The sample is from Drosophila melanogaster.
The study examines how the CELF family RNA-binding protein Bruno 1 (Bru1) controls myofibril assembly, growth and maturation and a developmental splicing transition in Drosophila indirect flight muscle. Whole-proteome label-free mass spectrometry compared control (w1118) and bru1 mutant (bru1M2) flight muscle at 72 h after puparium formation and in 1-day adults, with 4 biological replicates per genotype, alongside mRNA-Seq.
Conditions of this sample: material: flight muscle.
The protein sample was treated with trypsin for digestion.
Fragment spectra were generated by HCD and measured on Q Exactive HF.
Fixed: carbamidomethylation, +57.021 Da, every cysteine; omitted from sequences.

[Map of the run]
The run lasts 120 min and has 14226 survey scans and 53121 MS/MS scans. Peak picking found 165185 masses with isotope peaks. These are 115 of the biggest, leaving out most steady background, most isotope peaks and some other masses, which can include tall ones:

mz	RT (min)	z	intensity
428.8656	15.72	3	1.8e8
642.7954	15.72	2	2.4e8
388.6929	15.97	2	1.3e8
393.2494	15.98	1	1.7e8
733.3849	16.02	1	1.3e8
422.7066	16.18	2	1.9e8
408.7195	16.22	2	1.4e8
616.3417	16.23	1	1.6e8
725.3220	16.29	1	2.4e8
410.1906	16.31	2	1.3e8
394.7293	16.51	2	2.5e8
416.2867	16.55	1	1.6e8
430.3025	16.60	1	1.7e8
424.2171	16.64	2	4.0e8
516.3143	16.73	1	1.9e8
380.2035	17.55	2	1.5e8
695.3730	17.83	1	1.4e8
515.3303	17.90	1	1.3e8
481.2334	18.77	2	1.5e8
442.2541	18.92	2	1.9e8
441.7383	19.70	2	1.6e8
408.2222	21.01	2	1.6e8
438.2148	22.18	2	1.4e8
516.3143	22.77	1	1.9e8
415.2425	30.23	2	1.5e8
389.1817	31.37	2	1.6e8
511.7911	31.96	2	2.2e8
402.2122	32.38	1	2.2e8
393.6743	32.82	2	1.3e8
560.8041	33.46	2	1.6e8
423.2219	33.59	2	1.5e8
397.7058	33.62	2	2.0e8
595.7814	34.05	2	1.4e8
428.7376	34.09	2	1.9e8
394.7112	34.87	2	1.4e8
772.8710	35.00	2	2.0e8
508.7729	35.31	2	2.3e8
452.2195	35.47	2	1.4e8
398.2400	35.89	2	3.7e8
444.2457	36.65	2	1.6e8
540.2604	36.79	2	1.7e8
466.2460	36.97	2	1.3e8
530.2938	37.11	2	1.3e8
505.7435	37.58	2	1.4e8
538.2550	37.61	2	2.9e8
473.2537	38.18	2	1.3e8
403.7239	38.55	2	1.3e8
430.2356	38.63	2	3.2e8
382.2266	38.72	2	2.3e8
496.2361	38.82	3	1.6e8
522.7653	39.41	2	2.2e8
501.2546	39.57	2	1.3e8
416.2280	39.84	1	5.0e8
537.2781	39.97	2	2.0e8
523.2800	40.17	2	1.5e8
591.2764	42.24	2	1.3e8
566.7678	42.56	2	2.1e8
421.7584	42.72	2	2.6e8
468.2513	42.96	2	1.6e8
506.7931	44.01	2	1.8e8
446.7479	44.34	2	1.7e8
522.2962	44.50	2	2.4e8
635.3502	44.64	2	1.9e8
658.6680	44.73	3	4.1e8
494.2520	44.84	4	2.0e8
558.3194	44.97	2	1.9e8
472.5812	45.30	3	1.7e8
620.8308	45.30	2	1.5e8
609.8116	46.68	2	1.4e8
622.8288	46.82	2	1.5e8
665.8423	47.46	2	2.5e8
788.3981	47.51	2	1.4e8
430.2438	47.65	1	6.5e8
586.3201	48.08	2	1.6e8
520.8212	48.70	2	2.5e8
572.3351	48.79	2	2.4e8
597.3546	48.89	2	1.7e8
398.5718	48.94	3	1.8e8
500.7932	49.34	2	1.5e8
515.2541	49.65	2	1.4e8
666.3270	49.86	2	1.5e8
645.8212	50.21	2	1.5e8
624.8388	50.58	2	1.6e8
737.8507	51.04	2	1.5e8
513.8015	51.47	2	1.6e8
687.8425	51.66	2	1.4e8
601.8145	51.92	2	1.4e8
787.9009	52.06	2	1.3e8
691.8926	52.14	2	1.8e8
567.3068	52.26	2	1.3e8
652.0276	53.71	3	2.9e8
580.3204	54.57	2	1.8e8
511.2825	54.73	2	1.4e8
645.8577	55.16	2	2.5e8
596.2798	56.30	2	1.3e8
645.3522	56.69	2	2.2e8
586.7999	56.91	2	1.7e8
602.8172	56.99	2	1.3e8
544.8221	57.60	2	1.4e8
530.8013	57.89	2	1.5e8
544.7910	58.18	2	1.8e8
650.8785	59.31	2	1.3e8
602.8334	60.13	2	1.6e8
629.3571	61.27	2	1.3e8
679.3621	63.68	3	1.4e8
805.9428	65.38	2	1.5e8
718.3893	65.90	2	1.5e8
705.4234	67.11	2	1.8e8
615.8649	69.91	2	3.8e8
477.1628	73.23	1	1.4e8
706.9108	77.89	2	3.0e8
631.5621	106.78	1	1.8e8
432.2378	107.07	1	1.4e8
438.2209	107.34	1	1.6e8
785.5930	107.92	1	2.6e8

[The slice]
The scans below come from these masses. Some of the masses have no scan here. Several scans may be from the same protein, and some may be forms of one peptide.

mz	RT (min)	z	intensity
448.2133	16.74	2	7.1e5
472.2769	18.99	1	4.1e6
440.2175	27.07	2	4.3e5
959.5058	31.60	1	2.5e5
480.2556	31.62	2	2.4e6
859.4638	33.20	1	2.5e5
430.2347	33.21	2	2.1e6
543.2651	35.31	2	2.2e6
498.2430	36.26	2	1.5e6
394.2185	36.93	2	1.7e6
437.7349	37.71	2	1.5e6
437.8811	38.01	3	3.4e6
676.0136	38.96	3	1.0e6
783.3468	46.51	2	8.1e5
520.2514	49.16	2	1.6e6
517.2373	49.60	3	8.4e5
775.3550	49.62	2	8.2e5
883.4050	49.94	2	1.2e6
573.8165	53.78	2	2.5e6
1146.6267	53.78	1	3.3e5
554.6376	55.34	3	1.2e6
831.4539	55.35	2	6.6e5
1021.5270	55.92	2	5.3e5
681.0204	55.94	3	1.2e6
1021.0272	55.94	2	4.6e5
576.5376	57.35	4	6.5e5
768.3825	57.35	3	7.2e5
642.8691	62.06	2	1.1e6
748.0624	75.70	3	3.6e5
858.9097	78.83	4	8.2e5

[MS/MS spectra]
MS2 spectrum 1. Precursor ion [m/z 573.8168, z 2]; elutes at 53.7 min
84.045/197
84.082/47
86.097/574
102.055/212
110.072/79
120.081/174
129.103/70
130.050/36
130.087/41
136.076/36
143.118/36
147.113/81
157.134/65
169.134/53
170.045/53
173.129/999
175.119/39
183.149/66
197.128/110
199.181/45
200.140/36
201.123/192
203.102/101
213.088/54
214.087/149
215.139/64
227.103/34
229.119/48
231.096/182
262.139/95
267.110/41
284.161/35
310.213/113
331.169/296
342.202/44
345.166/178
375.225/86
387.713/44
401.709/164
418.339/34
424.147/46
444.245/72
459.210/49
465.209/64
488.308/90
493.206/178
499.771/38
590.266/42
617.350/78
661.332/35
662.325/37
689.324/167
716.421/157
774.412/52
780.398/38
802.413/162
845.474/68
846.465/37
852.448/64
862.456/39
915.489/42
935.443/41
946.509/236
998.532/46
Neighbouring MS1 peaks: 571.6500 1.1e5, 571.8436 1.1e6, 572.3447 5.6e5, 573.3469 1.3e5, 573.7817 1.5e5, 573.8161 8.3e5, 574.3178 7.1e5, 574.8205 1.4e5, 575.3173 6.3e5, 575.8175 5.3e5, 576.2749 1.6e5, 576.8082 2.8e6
Assigned peaks: 147.113 [y(1)]; 262.139 [y(2)]; 375.225 [y(3)]; 488.308 [y(4)]; 617.350 [y(5)]; 716.421 [y(6)]; 946.509 [y(8)]; 201.123 [b(2)]; 129.103 [y(1)-H2O]; 130.087 [y(1)-NH3]; 284.161 [b(3)-H2O]; 173.129 [a(2)]; 342.202 [internal-VEL]; 459.210 [internal-TEVE]; 84.045 [imm E-H2O]; 84.082 [imm K-NH3]; 86.097 [imm L/I]; 102.055 [imm E]
Peptide matches: {"SITEVELLDK": "99%"}

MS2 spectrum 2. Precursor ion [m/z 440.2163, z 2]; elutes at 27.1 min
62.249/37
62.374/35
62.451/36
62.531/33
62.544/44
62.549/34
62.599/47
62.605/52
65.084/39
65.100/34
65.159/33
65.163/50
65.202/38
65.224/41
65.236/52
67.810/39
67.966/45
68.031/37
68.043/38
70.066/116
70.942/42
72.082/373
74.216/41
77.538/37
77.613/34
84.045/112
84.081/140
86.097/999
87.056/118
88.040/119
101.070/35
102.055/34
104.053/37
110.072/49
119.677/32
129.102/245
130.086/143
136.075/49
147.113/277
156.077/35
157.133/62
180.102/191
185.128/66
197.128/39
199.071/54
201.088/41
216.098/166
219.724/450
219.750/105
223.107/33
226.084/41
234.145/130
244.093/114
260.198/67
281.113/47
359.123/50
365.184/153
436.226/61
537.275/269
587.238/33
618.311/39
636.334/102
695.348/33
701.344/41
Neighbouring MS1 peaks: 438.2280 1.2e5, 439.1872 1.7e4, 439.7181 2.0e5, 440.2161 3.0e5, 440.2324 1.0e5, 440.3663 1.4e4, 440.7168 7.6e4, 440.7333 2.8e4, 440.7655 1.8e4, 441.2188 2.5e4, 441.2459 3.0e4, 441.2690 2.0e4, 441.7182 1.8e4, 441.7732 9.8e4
Assigned peaks: 147.113 [y(1)]; 234.145 [y(2)]; 365.184 [y(3)]; 436.226 [y(4)]; 537.275 [y(5)]; 636.334 [y(6)]; 244.093 [b(2)]; 129.102 [y(1)-H2O]; 130.086 [y(1)-NH3]; 226.084 [b(2)-H2O]; 87.056 [a(1)]; 216.098 [a(2)]; 72.082 [imm V]; 84.045 [imm E-H2O]; 84.081 [imm K-NH3]; 102.055 [imm E]; 104.053 [imm M]
Peptide matches: {"NEVTAMSK": "99%"}

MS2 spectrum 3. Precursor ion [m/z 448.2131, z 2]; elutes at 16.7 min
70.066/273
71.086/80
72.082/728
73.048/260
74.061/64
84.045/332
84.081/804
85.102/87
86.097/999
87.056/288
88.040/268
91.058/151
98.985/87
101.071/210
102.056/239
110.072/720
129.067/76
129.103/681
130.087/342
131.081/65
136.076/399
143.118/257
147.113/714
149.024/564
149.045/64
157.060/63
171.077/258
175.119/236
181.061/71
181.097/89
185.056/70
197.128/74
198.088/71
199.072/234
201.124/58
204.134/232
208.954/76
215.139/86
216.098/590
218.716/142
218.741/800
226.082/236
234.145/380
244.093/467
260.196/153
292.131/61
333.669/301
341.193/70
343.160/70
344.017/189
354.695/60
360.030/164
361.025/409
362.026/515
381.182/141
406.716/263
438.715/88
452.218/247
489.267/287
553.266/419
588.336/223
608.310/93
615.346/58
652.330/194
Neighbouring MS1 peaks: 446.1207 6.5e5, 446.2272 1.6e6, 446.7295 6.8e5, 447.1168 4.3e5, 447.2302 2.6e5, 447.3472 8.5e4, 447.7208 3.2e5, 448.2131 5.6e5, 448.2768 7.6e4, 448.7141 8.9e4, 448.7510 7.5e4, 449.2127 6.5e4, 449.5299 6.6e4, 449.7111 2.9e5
Against scan 2, the neutral mass is about 15.99 Da heavier. Recurring here: that scan's b(2), y(1) and y(2). Moved by the same mass: that scan's y(3) to 381.182, y(4) to 452.218, y(5) to 553.266, y(6) to 652.330.
Assigned peaks: 147.113 [y(1)]; 234.145 [y(2)]; 381.182 [y(3)]; 452.218 [y(4)]; 553.266 [y(5)]; 652.330 [y(6)]; 244.093 [b(2)]; 343.160 [b(3)]; 129.103 [y(1)-H2O]; 130.087 [y(1)-NH3]; 489.267 [y(5)-CH4SO]; 588.336 [y(6)-CH4SO]; 226.082 [b(2)-H2O]; 87.056 [a(1)]; 216.098 [a(2)]; 72.082 [imm V]; 74.061 [imm T]; 84.045 [imm E-H2O]; 84.081 [imm K-NH3]; 102.056 [imm E]
Peptide matches: {"NEVTAM[Oxidation]SK": "99%"}

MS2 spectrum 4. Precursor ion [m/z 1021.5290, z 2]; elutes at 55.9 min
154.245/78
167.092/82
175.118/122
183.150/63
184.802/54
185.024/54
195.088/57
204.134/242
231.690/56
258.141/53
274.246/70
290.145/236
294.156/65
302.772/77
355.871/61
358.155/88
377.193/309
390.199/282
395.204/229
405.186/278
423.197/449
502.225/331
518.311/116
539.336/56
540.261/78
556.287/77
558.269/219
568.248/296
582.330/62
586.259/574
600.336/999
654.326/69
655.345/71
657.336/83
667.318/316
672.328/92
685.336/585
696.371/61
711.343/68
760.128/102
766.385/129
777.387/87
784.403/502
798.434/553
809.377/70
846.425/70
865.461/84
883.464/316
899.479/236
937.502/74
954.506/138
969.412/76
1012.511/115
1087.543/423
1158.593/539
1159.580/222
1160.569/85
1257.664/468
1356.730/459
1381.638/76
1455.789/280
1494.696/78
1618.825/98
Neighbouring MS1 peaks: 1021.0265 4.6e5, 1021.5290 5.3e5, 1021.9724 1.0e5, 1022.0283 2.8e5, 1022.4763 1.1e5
Assigned peaks: 204.134 [y(2)]; 390.199 [y(4)]; 600.336 [y(6)]; 798.434 [y(8)]; 899.479 [y(9)]; 1087.543 [y(11)]; 1158.593 [y(12)]; 1257.664 [y(13)]; 1356.730 [y(14)]; 1455.789 [y(15)]; 1618.825 [y(16)]; 423.197 [b(4)]; 586.259 [b(5)]; 685.336 [b(6)]; 784.403 [b(7)]; 883.464 [b(8)]; 954.506 [b(9)]; 582.330 [y(6)-H2O]; 405.186 [b(4)-H2O]; 568.248 [b(5)-H2O]; 667.318 [b(6)-H2O]; 766.385 [b(7)-H2O]; 865.461 [b(8)-H2O]; 258.141 [a(3)]; 395.204 [a(4)]; 558.269 [a(5)]; 657.336 [a(6)]; 1012.511 [precursor-NH3++]; 167.092 [internal-GH-CO]; 195.088 [internal-GH]; 294.156 [internal-VGH]
Peptide matches: {"EVGHYVVVAGMTPTPLGEGK selected as M+1": "99%"}

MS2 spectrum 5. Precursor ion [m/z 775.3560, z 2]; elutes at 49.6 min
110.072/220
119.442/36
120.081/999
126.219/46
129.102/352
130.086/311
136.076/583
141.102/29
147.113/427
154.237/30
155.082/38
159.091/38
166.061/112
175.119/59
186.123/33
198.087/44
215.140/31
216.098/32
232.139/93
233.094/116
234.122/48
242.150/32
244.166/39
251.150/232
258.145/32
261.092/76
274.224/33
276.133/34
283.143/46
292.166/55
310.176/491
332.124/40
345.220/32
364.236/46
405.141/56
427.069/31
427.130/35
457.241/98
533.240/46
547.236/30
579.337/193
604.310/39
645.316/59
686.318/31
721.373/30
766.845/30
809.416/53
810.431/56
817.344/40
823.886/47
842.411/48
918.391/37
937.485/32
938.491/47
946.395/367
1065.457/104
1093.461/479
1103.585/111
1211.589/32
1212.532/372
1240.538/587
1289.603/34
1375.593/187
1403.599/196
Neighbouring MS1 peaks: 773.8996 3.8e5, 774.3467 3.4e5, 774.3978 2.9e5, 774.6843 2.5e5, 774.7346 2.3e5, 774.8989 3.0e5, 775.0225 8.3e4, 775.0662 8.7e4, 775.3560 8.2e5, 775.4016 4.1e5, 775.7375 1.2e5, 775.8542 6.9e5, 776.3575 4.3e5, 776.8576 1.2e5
Assigned peaks: 147.113 [y(1)]; 310.176 [y(2)]; 457.241 [y(3)]; 604.310 [y(4)]; 1289.603 [y(10)]; 645.316 [y(10)++]; 261.092 [b(2)]; 332.124 [b(3)]; 817.344 [b(7)]; 946.395 [b(8)]; 1093.461 [b(9)]; 547.236 [b(9)++]; 1240.538 [b(10)]; 1403.599 [b(11)]; 129.102 [y(1)-H2O]; 130.086 [y(1)-NH3]; 292.166 [y(2)-H2O]; 233.094 [a(2)]; 1212.532 [a(10)]; 1375.593 [a(11)]; 766.845 [precursor-NH3++]; 120.081 [imm F]; 136.076 [imm Y]
Peptide matches: {"MEAAREEEFFYK": "99%"}

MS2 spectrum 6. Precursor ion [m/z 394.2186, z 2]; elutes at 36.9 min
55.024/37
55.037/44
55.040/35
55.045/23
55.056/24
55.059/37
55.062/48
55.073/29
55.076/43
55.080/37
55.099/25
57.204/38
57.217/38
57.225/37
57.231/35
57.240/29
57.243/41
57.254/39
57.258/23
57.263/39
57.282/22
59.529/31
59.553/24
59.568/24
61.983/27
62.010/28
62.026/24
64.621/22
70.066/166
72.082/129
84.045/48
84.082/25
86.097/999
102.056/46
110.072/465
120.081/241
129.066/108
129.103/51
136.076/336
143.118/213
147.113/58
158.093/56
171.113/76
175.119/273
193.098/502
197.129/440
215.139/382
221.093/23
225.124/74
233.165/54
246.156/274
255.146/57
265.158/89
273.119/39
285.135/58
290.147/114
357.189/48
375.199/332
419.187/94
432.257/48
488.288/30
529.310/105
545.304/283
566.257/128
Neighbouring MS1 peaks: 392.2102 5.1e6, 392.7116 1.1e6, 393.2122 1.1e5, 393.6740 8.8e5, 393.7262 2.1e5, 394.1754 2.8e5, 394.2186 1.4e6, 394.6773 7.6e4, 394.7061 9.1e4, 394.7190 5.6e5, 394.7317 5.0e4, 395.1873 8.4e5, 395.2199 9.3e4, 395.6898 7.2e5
Assigned peaks: 175.119 [y(1)]; 246.156 [y(2)]; 375.199 [y(3)]; 488.288 [y(4)]; 545.304 [y(5)]; 158.093 [y(1)-NH3]; 357.189 [y(3)-H2O]; 225.124 [b(2)-H2O]; 102.056 [a(1)]; 215.139 [a(2)]; 84.045 [imm E-H2O]; 86.097 [imm L/I]
Peptide matches: {"EIGLEAR": "99%"}

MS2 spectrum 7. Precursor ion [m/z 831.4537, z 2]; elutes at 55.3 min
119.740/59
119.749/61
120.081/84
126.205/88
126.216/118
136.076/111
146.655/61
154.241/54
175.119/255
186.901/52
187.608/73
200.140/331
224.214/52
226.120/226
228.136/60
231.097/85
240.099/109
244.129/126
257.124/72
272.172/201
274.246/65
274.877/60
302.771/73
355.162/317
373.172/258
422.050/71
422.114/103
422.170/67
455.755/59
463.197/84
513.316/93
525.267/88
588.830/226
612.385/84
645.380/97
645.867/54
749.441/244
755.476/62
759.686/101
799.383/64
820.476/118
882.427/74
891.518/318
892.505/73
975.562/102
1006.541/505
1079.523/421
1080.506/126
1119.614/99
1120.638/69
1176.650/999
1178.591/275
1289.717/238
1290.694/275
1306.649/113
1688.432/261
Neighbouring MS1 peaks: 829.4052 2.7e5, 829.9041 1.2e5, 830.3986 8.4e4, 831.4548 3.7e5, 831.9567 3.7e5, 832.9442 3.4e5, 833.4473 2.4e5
Assigned peaks: 175.119 [y(1)]; 272.172 [y(2)]; 513.316 [y(4)]; 612.385 [y(5)]; 749.441 [y(6)]; 820.476 [y(7)]; 891.518 [y(8)]; 1006.541 [y(9)]; 1119.614 [y(10)]; 1176.650 [y(11)]; 588.830 [y(11)++]; 645.380 [y(12)++]; 244.129 [b(3)]; 373.172 [b(4)]; 226.120 [b(3)-H2O]; 355.162 [b(4)-H2O]; 525.267 [b(6)-H2O]; 200.140 [internal-VQ-CO]; 228.136 [internal-VQ]; 231.097 [internal-TE]
Peptide matches: {"AATEIGIDAAHVQLPR": "99%"}

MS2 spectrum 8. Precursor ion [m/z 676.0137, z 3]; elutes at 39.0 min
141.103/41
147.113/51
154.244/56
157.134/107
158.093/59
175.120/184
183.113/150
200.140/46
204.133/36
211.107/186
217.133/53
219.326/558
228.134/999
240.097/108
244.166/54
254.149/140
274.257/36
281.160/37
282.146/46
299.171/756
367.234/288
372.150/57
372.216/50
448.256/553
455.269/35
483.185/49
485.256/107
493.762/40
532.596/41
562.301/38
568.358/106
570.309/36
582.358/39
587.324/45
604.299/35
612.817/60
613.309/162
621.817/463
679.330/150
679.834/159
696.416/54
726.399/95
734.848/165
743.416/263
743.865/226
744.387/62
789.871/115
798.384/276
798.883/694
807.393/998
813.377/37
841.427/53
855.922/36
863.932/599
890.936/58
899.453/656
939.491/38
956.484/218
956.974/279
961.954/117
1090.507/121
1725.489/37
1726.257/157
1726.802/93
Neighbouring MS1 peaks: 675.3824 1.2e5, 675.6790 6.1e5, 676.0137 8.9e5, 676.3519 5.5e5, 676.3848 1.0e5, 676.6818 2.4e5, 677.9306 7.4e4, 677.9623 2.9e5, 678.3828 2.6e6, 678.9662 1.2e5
Assigned peaks: no ion series assigned
Peptide matches: no confident match

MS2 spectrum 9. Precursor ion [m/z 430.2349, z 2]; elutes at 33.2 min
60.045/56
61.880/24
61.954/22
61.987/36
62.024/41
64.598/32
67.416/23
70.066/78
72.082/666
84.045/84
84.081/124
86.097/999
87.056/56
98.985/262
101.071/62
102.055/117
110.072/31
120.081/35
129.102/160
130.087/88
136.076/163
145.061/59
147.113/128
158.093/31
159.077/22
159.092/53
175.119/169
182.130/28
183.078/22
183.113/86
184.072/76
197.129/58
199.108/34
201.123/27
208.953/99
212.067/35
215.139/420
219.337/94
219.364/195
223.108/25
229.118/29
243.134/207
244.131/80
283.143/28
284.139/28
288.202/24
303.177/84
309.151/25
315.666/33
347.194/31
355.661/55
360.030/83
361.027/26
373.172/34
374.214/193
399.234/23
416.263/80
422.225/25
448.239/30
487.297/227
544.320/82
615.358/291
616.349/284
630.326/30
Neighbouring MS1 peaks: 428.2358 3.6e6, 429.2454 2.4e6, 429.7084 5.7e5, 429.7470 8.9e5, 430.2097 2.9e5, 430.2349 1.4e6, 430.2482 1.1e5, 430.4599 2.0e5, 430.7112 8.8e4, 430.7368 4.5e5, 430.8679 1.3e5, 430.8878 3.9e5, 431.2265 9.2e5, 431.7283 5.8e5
Assigned peaks: 175.119 [y(1)]; 303.177 [y(3)]; 374.214 [y(4)]; 487.297 [y(5)]; 616.349 [y(6)]; 145.061 [b(2)]; 244.131 [b(3)]; 373.172 [b(4)]; 158.093 [y(1)-NH3]; 60.045 [a(1)]; 201.123 [internal-VE-CO]; 215.139 [internal-EI-CO]; 229.118 [internal-VE]; 243.134 [internal-EI]; 72.082 [imm V]; 84.045 [imm E-H2O]; 86.097 [imm L/I]; 102.055 [imm E]
Peptide matches: {"SGVEIAGAR": "99%"}

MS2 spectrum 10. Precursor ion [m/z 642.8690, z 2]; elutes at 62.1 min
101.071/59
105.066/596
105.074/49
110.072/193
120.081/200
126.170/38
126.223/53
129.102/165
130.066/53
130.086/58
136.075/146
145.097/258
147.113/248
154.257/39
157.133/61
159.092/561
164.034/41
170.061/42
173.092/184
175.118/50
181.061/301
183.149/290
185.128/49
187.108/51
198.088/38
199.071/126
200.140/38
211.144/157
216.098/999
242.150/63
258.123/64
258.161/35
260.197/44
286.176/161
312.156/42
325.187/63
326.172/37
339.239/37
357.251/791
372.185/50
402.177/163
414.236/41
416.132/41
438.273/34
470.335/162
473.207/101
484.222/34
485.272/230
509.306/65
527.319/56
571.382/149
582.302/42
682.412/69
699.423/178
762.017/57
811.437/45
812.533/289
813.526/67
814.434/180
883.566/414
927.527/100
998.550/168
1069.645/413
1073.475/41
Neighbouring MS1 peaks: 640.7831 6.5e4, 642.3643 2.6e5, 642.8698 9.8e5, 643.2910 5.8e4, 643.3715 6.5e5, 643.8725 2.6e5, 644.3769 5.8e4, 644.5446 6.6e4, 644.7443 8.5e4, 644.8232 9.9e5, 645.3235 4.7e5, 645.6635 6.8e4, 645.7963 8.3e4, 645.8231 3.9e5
Assigned peaks: 147.113 [y(1)]; 260.197 [y(2)]; 357.251 [y(3)]; 470.335 [y(4)]; 571.382 [y(5)]; 812.533 [y(7)]; 883.566 [y(8)]; 1069.645 [y(9)]; 216.098 [b(2)]; 402.177 [b(3)]; 473.207 [b(4)]; 129.102 [y(1)-H2O]; 130.086 [y(1)-NH3]; 339.239 [y(3)-H2O]; 682.412 [y(6)-NH3]; 198.088 [b(2)-H2O]; 199.071 [b(2)-NH3]; 157.133 [internal-AL-CO]; 183.149 [internal-LP-CO]; 185.128 [internal-AL]; 211.144 [internal-LP]; 242.150 [internal-LQ]; 258.123 [internal-WA]; 414.236 [internal-ALQT]; 101.071 [imm Q]; 159.092 [imm W]
Peptide matches: {"SQWALQTLPLK": "99%"}

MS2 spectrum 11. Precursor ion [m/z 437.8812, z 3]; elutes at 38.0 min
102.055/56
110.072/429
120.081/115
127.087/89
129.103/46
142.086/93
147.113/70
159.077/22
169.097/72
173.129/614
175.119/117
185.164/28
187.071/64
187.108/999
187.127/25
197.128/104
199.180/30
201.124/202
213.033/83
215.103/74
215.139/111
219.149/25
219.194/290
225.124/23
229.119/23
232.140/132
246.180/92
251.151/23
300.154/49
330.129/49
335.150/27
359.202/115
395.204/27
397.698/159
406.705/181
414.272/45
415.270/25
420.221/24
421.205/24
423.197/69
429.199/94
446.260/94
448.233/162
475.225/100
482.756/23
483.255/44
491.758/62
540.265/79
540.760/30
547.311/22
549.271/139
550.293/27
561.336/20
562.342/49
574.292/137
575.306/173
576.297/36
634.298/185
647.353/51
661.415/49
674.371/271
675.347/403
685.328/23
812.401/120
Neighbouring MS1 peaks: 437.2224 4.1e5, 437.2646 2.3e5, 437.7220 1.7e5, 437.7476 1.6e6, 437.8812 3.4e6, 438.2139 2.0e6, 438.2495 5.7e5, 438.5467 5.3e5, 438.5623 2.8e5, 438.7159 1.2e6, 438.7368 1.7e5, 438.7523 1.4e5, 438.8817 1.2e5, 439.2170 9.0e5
Assigned peaks: 175.119 [y(1)]; 232.140 [y(2)]; 475.225 [y(4)]; 574.292 [y(5)]; 675.347 [y(6)]; 812.401 [y(7)]; 406.705 [y(7)++]; 491.758 [y(9)++]; 549.271 [y(10)++]; 215.103 [b(2)]; 330.129 [b(3)]; 397.698 [y(7)-H2O++]; 482.756 [y(9)-H2O++]; 540.265 [y(10)-H2O++]; 187.108 [a(2)]; 159.077 [internal-EG-CO]; 173.129 [internal-TV-CO]; 187.071 [internal-EG]; 201.124 [internal-TV]; 251.151 [internal-LH]; 423.197 [internal-DGLH]; 102.055 [imm E]; 110.072 [imm H]
Peptide matches: {"DVDGLHTVNEGR": "99%"}

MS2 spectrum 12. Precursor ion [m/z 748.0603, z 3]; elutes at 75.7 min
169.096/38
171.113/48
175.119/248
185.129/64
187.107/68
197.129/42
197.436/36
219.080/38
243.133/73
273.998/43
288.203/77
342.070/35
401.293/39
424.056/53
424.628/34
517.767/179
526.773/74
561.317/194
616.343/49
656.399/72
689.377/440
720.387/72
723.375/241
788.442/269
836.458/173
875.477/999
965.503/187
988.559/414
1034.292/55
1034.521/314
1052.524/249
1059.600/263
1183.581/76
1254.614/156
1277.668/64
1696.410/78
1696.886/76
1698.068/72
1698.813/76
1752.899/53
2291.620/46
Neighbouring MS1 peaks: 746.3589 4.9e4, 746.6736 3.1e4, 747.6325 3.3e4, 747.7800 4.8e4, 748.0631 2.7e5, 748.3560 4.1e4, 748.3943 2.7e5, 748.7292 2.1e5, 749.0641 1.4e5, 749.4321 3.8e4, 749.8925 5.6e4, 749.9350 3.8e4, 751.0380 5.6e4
Assigned peaks: 175.119 [y(1)]; 288.203 [y(2)]; 401.293 [y(3)]; 561.317 [y(4)]; 689.377 [y(5)]; 788.442 [y(6)]; 875.477 [y(7)]; 988.559 [y(8)]; 1059.600 [y(9)]; 1277.668 [y(11)]; 723.375 [b(7)]; 836.458 [b(8)]; 965.503 [b(9)]; 1052.524 [b(10)]; 526.773 [b(10)++]; 1183.581 [b(11)]; 1254.614 [b(12)]; 1034.521 [b(19)++]; 517.767 [b(10)-H2O++]; 169.096 [internal-SV-H2O]; 185.129 [internal-AL]; 187.107 [internal-SV]; 219.080 [internal-SM]; 243.133 [internal-LE]
Peptide matches: {"ILHGSTNLESMALSVQCLLR": "99%"}

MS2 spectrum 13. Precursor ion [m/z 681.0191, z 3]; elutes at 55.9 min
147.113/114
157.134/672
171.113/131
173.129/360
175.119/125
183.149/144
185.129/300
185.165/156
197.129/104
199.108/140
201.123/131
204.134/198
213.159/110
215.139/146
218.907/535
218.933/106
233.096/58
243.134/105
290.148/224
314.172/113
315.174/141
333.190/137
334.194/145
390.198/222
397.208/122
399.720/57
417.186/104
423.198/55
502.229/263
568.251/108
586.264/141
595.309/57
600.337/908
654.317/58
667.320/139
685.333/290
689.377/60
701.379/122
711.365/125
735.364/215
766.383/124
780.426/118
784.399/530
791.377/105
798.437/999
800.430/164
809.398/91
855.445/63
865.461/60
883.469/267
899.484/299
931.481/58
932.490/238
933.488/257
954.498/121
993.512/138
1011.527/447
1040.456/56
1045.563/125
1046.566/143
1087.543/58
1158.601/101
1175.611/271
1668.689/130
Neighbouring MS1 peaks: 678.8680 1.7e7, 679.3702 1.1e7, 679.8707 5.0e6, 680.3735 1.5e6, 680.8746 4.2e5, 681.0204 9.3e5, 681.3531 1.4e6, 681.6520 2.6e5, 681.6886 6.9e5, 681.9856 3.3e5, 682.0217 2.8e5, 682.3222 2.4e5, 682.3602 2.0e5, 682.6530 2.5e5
Assigned peaks: 147.113 [y(1)]; 204.134 [y(2)]; 390.198 [y(4)]; 600.337 [y(6)]; 701.379 [y(7)]; 798.437 [y(8)]; 399.720 [y(8)++]; 899.484 [y(9)]; 1087.543 [y(11)]; 423.198 [b(4)]; 586.264 [b(5)]; 685.333 [b(6)]; 784.399 [b(7)]; 883.469 [b(8)]; 954.498 [b(9)]; 1011.527 [b(10)]; 780.426 [y(8)-H2O]; 568.251 [b(5)-H2O]; 667.320 [b(6)-H2O]; 766.383 [b(7)-H2O]; 865.461 [b(8)-H2O]; 993.512 [b(10)-H2O]; 201.123 [a(2)]; 171.113 [internal-VA]; 199.108 [internal-TP]; 233.096 [internal-MT]; 397.208 [internal-TPTP]; 595.309 [internal-PTPLGE]
Peptide matches: {"EVGHYVVVAGMTPTPLGEGK": "99%"}

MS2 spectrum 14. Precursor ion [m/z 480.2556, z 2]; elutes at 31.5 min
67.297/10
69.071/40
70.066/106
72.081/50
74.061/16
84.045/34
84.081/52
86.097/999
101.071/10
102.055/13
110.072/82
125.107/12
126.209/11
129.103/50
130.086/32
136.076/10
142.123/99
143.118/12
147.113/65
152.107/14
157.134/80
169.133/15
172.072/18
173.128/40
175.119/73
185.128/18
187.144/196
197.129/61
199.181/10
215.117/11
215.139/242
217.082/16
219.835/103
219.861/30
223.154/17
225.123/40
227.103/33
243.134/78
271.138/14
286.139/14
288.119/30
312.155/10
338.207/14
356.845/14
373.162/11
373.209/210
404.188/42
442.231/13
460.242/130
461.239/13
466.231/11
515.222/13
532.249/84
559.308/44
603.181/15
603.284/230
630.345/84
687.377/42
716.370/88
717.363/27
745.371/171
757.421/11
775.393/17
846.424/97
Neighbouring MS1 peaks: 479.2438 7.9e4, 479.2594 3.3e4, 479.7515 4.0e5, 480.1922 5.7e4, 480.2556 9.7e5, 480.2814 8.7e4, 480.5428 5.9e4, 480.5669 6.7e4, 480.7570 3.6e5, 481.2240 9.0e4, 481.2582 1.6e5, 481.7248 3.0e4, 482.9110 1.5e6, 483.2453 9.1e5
Assigned peaks: 147.113 [y(1)]; 373.209 [y(3)]; 460.242 [y(4)]; 559.308 [y(5)]; 630.345 [y(6)]; 745.371 [y(7)]; 846.424 [y(8)]; 215.139 [b(2)]; 129.103 [y(1)-H2O]; 130.086 [y(1)-NH3]; 442.231 [y(4)-H2O]; 197.129 [b(2)-H2O]; 312.155 [b(3)-H2O]; 187.144 [a(2)]; 217.082 [internal-TD]; 227.103 [internal-PE]; 286.139 [internal-DAV]; 288.119 [internal-TDA]; 70.066 [imm P]; 72.081 [imm V]; 74.061 [imm T]; 84.045 [imm E-H2O]; 84.081 [imm K-NH3]; 86.097 [imm L/I]; 102.055 [imm E]
Peptide matches: {"ITDAVSPEK": "99%"}

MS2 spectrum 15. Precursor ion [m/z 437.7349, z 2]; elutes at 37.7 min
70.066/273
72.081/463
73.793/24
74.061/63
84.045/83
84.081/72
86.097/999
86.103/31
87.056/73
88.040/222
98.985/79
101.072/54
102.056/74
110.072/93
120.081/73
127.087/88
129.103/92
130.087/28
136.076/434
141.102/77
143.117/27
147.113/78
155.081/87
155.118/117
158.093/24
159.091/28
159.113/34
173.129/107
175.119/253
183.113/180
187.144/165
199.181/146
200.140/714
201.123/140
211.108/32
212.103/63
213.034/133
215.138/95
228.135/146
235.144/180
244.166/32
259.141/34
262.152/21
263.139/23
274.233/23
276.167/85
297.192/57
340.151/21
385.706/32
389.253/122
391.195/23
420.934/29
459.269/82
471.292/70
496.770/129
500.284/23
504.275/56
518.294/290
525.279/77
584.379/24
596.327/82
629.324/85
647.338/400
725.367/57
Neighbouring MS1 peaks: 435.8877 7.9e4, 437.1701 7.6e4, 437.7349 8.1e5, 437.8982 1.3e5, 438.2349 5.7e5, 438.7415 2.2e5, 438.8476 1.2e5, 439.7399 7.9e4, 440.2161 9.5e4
Assigned peaks: 175.119 [y(1)]; 276.167 [y(2)]; 389.253 [y(3)]; 518.294 [y(4)]; 647.338 [y(5)]; 228.135 [b(2)]; 158.093 [y(1)-NH3]; 259.141 [y(2)-NH3]; 500.284 [y(4)-H2O]; 629.324 [y(5)-H2O]; 211.108 [b(2)-NH3]; 340.151 [b(3)-NH3]; 87.056 [a(1)]; 200.140 [a(2)]; 187.144 [internal-IT-CO]; 215.138 [internal-IT]; 74.061 [imm T]; 84.045 [imm E-H2O]; 86.097 [imm L/I]; 102.056 [imm E]
Peptide matches: {"NLEEITR": "99%"}

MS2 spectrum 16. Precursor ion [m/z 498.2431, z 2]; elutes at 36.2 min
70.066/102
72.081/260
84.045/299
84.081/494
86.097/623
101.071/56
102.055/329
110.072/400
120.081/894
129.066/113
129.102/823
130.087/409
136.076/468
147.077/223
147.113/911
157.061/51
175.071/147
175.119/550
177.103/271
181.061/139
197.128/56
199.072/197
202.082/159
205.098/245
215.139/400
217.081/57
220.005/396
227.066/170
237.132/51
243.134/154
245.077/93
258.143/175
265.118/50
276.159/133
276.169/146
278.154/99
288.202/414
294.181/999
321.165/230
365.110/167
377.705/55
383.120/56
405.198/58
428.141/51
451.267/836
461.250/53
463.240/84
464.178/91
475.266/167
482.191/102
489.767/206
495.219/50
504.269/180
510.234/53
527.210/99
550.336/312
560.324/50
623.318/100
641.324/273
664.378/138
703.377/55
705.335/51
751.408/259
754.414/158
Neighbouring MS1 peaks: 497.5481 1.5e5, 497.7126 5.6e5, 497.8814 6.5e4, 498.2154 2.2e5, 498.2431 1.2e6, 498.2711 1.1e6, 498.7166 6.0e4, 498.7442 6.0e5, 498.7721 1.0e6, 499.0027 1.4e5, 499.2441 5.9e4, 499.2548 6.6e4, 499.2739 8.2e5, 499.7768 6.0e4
Assigned peaks: 175.119 [y(1)]; 288.202 [y(2)]; 451.267 [y(3)]; 550.336 [y(4)]; 664.378 [y(5)]; 751.408 [y(6)]; 245.077 [b(2)]; 227.066 [b(2)-H2O]; 428.141 [b(4)-H2O]; 527.210 [b(5)-H2O]; 102.055 [a(1)]; 217.081 [a(2)]; 72.081 [imm V]; 84.045 [imm E-H2O]; 86.097 [imm L/I]; 136.076 [imm Y]
Peptide matches: {"EDSNVYIR": "99%"}
Another precursor seems to contribute: ELIHVEEK (2+, m/z 498.77): 147.113 [y(1)]; 243.134 [b(2)]; 405.198 [y(3)]; 504.269 [y(4)]; 641.324 [y(5)]; 754.414 [y(6)]

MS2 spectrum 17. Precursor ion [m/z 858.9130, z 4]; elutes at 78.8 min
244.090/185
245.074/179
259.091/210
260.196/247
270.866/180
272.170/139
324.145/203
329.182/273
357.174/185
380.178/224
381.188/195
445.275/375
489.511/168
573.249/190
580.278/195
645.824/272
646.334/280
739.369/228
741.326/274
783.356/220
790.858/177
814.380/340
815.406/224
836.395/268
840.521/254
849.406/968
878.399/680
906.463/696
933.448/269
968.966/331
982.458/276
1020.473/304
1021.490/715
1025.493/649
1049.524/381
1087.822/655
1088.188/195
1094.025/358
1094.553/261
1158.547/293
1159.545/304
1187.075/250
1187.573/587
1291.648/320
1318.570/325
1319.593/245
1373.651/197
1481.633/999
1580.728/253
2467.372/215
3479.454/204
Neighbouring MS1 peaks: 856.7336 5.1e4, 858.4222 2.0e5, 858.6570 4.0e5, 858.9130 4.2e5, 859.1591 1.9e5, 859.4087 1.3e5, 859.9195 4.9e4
Assigned peaks: 260.196 [y(2)]; 445.275 [y(4)]; 906.463 [y(8)]; 1021.490 [y(9)]; 1158.547 [y(10)]; 1318.570 [y(11)]; 1481.633 [y(12)]; 741.326 [y(12)++]; 1580.728 [y(13)]; 790.858 [y(13)++]; 933.448 [y(16)++]; 968.966 [y(17)++]; 1025.493 [y(18)++]; 1094.025 [y(19)++]; 1187.075 [y(20)++]; 982.458 [y(25)+++]; 357.174 [b(4)]; 783.356 [b(14)++]; 1291.648 [y(22)-H2O++]; 329.182 [a(4)]; 244.090 [internal-EN]; 245.074 [internal-ED]; 259.091 [internal-EE]; 324.145 [internal-WH]; 1159.545 [y(10) isotope]; 1187.573 [y(20)++ isotope]
Peptide matches: {"VAGEEDETNIWHLATAIVYCHDGQFENALK selected as M+2": "98%"}

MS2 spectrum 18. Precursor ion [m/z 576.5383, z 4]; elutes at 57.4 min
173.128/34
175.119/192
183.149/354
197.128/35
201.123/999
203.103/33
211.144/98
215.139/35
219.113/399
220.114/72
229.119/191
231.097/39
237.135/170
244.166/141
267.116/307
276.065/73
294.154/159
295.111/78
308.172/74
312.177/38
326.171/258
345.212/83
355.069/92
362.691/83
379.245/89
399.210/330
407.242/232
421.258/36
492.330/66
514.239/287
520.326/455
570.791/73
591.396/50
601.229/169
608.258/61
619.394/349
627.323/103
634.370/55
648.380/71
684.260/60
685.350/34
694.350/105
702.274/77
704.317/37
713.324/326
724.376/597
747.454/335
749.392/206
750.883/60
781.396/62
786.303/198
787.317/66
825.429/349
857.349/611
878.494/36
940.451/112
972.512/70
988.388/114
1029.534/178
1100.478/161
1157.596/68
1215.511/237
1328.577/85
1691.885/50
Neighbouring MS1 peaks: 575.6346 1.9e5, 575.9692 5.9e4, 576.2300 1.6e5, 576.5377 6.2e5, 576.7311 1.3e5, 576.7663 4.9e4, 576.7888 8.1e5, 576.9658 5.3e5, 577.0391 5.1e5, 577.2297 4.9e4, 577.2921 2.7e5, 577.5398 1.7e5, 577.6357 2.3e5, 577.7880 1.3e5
Assigned peaks: 175.119 [y(1)]; 312.177 [y(2)]; 399.210 [y(3)]; 514.239 [y(4)]; 627.323 [y(5)]; 724.376 [y(6)]; 362.691 [y(6)++]; 825.429 [y(7)]; 940.451 [y(8)]; 1100.478 [y(9)]; 1215.511 [y(10)]; 608.258 [y(10)++]; 713.324 [y(12)++]; 237.135 [b(2)]; 294.154 [b(3)]; 407.242 [b(4)]; 520.326 [b(5)]; 619.394 [b(6)]; 747.454 [b(7)]; 878.494 [b(8)]; 704.317 [y(12)-H2O++]; 379.245 [a(4)]; 492.330 [a(5)]; 591.396 [a(6)]; 183.149 [internal-PL-CO]; 211.144 [internal-PL]; 276.065 [internal-DC]; 308.172 [internal-HGI]; 326.171 [internal-PLD]; 421.258 [internal-HGII]; 601.229 [internal-PLDCD]; 702.274 [internal-PLDCDT]
Peptide matches: {"VHGIIVQMPLDCDTPIDSHR": "99%"}
Another precursor seems to contribute: DILTEQGFTEIHTPK (3+, m/z 576.97): 229.119 [b(2)]; 244.166 [y(2)]; 345.212 [y(3)]; 972.512 [y(8)]; 1029.534 [y(9)]; 1157.596 [y(10)]

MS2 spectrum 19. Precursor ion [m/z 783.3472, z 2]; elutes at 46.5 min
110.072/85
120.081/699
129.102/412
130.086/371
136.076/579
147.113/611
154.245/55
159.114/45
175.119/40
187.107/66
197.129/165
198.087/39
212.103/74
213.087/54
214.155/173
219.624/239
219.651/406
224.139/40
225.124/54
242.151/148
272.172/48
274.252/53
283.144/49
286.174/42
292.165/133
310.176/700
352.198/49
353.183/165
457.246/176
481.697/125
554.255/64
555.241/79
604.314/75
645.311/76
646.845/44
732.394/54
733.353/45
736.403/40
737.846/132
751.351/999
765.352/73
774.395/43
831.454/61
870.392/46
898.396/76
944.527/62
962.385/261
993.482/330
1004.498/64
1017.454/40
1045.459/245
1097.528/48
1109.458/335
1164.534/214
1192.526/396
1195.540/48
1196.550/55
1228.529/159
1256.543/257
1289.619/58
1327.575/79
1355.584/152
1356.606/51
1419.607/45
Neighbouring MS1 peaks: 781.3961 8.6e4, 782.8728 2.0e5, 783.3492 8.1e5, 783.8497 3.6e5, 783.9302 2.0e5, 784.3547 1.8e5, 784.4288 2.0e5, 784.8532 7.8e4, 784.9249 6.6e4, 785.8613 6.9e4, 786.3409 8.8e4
Against scan 5, the neutral mass is about 15.98 Da heavier. Shared peaks include that scan's y(1), y(2), y(3), y(4), y(10) and y(10)++. Shifted by that mass, divided by the ion's charge: that scan's b(8) to 962.385, b(9) to 1109.458, b(9)++ to 555.241, b(10) to 1256.543, b(11) to 1419.607.
Assigned peaks: 147.113 [y(1)]; 310.176 [y(2)]; 457.246 [y(3)]; 604.314 [y(4)]; 733.353 [y(5)]; 1289.619 [y(10)]; 645.311 [y(10)++]; 962.385 [b(8)]; 481.697 [b(8)++]; 1109.458 [b(9)]; 555.241 [b(9)++]; 1256.543 [b(10)]; 1419.607 [b(11)]; 129.102 [y(1)-H2O]; 130.086 [y(1)-NH3]; 292.165 [y(2)-H2O]; 213.087 [b(2)-CH4SO]; 898.396 [b(8)-CH4SO]; 1045.459 [b(9)-CH4SO]; 1192.526 [b(10)-CH4SO]; 1355.584 [b(11)-CH4SO]; 1228.529 [a(10)]; 751.351 [precursor-CH4SO++]; 120.081 [imm F]; 136.076 [imm Y]
Peptide matches: {"M[Oxidation]EAAREEEFFYK": "90%"}
Another precursor seems to contribute: SVVAEHLVAQDSAIK (2+, m/z 783.93): 187.107 [b(2)]; 286.174 [b(3)]; 732.394 [y(7)]; 736.403 [b(7)]; 831.454 [y(8)]

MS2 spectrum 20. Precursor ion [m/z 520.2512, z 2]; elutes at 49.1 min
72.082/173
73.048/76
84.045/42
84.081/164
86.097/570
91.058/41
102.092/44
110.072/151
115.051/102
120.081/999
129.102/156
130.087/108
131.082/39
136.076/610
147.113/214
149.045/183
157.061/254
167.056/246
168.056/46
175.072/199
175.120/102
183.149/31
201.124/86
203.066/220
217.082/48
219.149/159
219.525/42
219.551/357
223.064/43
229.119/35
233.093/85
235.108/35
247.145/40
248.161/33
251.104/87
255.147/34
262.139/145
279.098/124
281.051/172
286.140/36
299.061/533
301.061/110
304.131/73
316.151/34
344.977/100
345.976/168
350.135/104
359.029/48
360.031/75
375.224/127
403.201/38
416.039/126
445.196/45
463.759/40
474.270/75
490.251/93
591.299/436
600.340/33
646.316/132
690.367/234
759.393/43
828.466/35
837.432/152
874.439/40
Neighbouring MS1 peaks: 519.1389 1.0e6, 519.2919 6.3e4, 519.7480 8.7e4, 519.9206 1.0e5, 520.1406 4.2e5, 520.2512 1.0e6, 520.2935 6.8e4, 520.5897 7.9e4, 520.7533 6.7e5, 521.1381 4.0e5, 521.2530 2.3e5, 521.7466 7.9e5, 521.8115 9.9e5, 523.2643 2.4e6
Assigned peaks: 147.113 [y(1)]; 262.139 [y(2)]; 375.224 [y(3)]; 490.251 [y(4)]; 591.299 [y(5)]; 690.367 [y(6)]; 837.432 [y(7)]; 203.066 [b(2)]; 350.135 [b(3)]; 129.102 [y(1)-H2O]; 130.087 [y(1)-NH3]; 175.072 [a(2)]; 201.124 [internal-VT]; 217.082 [internal-TD]; 219.149 [internal-FV-CO]; 229.119 [internal-DL]; 247.145 [internal-FV]; 316.151 [internal-VTD]; 445.196 [internal-TDLD]; 72.082 [imm V]; 84.081 [imm K-NH3]; 86.097 [imm L/I]; 120.081 [imm F]
Peptide matches: {"SDFVTDLDK": "99%"}

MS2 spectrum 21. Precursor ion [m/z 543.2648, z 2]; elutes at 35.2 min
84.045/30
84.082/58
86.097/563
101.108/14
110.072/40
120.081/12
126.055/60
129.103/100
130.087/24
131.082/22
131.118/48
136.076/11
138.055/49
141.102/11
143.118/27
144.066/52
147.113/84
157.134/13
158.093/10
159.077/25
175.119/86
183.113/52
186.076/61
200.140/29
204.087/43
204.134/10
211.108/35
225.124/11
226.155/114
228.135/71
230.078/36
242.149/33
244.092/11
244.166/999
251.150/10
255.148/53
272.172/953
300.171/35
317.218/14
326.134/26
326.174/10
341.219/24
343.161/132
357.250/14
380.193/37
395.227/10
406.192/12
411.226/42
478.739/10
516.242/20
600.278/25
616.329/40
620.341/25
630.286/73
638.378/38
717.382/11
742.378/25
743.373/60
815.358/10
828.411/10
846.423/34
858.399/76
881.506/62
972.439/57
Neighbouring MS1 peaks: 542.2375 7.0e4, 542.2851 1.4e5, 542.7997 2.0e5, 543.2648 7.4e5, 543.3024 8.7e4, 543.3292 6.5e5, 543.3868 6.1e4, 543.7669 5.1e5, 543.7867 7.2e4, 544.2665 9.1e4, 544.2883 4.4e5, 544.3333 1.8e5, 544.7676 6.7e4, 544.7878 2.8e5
Assigned peaks: 175.119 [y(1)]; 272.172 [y(2)]; 516.242 [y(4)]; 630.286 [y(5)]; 743.373 [y(6)]; 858.399 [y(7)]; 972.439 [y(8)]; 228.135 [b(2)]; 343.161 [b(3)]; 158.093 [y(1)-NH3]; 255.148 [y(2)-NH3]; 211.108 [b(2)-NH3]; 326.134 [b(3)-NH3]; 200.140 [a(2)]; 230.078 [internal-ND]; 244.092 [internal-NE]; 84.045 [imm E-H2O]; 86.097 [imm L/I]
Peptide matches: {"INDLNEDPR": "99%"}

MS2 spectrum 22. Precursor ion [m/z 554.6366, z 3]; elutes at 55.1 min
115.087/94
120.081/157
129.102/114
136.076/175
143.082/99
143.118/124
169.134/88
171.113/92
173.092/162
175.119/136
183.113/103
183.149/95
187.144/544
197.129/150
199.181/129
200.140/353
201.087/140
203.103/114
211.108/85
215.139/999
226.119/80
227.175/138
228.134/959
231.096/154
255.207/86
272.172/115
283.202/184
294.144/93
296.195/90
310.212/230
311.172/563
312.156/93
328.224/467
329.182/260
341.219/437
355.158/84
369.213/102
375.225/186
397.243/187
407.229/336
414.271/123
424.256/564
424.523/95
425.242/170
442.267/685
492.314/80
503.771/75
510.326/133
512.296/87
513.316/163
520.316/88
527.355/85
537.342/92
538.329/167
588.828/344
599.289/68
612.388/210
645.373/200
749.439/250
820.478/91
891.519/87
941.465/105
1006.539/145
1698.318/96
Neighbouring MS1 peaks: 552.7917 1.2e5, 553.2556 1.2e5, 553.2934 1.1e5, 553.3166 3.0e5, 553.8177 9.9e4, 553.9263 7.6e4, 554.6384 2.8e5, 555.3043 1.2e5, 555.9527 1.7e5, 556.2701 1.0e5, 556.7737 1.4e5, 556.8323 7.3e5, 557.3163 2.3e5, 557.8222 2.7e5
Same neutral mass as scan 7, in a different charge state and at about the same time. Shared peaks include that scan's y(4), y(5), y(6), y(7), y(8), y(9), y(11)++ and y(12)++.
Assigned peaks: 175.119 [y(1)]; 272.172 [y(2)]; 513.316 [y(4)]; 612.388 [y(5)]; 749.439 [y(6)]; 375.225 [y(6)++]; 820.478 [y(7)]; 891.519 [y(8)]; 1006.539 [y(9)]; 503.771 [y(9)++]; 588.828 [y(11)++]; 645.373 [y(12)++]; 143.082 [b(2)]; 226.119 [b(3)-H2O]; 355.158 [b(4)-H2O]; 115.087 [a(2)]
Peptide matches: {"AATEIGIDAAHVQLPR": "99%"}

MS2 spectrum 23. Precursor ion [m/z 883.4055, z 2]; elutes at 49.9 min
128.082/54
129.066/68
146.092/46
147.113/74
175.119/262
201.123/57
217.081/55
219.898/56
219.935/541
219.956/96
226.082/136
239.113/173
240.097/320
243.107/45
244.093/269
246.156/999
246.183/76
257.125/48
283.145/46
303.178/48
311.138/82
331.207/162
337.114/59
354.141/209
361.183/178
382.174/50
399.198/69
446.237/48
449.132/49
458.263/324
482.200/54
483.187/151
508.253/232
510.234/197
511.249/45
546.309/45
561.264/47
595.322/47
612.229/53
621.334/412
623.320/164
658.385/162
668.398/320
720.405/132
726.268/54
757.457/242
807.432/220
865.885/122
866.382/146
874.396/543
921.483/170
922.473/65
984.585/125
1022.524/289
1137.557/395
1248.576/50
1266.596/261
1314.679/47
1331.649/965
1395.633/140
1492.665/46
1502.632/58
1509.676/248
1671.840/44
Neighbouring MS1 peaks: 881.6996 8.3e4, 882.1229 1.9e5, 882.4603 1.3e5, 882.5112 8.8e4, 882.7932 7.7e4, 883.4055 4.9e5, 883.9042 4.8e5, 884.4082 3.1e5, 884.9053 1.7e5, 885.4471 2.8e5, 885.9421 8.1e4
Assigned peaks: 175.119 [y(1)]; 246.156 [y(2)]; 361.183 [y(3)]; 508.253 [y(4)]; 621.334 [y(5)]; 720.405 [y(6)]; 807.432 [y(7)]; 921.483 [y(8)]; 1022.524 [y(9)]; 1137.557 [y(10)]; 1266.596 [y(11)]; 1395.633 [y(12)]; 1509.676 [y(13)]; 257.125 [b(2)]; 1248.576 [y(11)-H2O]; 1492.665 [y(13)-NH3]; 239.113 [b(2)-H2O]; 240.097 [b(2)-NH3]; 354.141 [b(3)-NH3]; 482.200 [b(4)-H2O]; 483.187 [b(4)-NH3]; 612.229 [b(5)-NH3]; 726.268 [b(6)-H2O]; 1502.632 [b(13)-H2O]; 874.396 [precursor-H2O++]; 217.081 [internal-DT]; 226.082 [internal-NE-H2O]; 243.107 [internal-QN]; 244.093 [internal-NE]
Peptide matches: {"QQNEEDTNSVLFDAR": "99%"}

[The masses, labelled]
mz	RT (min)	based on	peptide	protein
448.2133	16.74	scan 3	NEVTAM[Oxidation]SK	pug
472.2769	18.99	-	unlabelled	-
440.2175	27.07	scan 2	NEVTAMSK	pug
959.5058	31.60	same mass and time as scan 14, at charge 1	ITDAVSPEK	pug
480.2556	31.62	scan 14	ITDAVSPEK	pug
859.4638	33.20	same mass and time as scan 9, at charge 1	SGVEIAGAR	pug
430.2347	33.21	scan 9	SGVEIAGAR	pug
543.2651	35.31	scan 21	INDLNEDPR	pug
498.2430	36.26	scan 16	EDSNVYIR	pug
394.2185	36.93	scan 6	EIGLEAR	pug
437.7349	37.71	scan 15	NLEEITR	pug
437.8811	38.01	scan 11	DVDGLHTVNEGR	pug
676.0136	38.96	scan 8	unlabelled	-
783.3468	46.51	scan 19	M[Oxidation]EAAREEEFFYK	ATP synthase F1 subunit epsilon (E1JGT3)
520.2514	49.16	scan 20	SDFVTDLDK	epsilonCOP
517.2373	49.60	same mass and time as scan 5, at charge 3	MEAAREEEFFYK	ATP synthase F1 subunit epsilon (E1JGT3)
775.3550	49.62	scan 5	MEAAREEEFFYK	ATP synthase F1 subunit epsilon (E1JGT3)
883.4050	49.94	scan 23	QQNEEDTNSVLFDAR	epsilonCOP
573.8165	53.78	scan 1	SITEVELLDK	pug
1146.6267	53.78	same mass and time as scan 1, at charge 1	SITEVELLDK	pug
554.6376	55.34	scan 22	AATEIGIDAAHVQLPR	pug
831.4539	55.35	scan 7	AATEIGIDAAHVQLPR	pug
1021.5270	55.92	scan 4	EVGHYVVVAGMTPTPLGEGK selected as M+1	pug
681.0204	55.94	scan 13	EVGHYVVVAGMTPTPLGEGK	pug
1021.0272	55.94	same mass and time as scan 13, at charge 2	EVGHYVVVAGMTPTPLGEGK	pug
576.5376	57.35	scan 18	VHGIIVQMPLDCDTPIDSHR	pug
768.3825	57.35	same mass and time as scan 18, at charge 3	VHGIIVQMPLDCDTPIDSHR	pug
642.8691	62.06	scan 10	SQWALQTLPLK	pug
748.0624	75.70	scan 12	ILHGSTNLESMALSVQCLLR	epsilonCOP
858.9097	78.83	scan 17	VAGEEDETNIWHLATAIVYCHDGQFENALK selected as M+2	epsilonCOP

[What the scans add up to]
- Scans 1, 2, 3, 4, 6, 7, 9, 10, 11, 13, 14, 15, 16, 18, 21 and 22: 13 peptides of C-1-tetrahydrofolate synthase, cytoplasmic (pug, O96553). These scans cover residues 56-63, 81-88, 93-168, 192-200, 234-240, 334-344, 370-376 and 400-419 of its 968 residues.
- Scans 12, 17, 20 and 23: 4 peptides of Coatomer subunit epsilon (epsilonCOP, Q9Y0Y5). These scans cover residues 4-18, 100-149 and 275-283 of its 306 residues.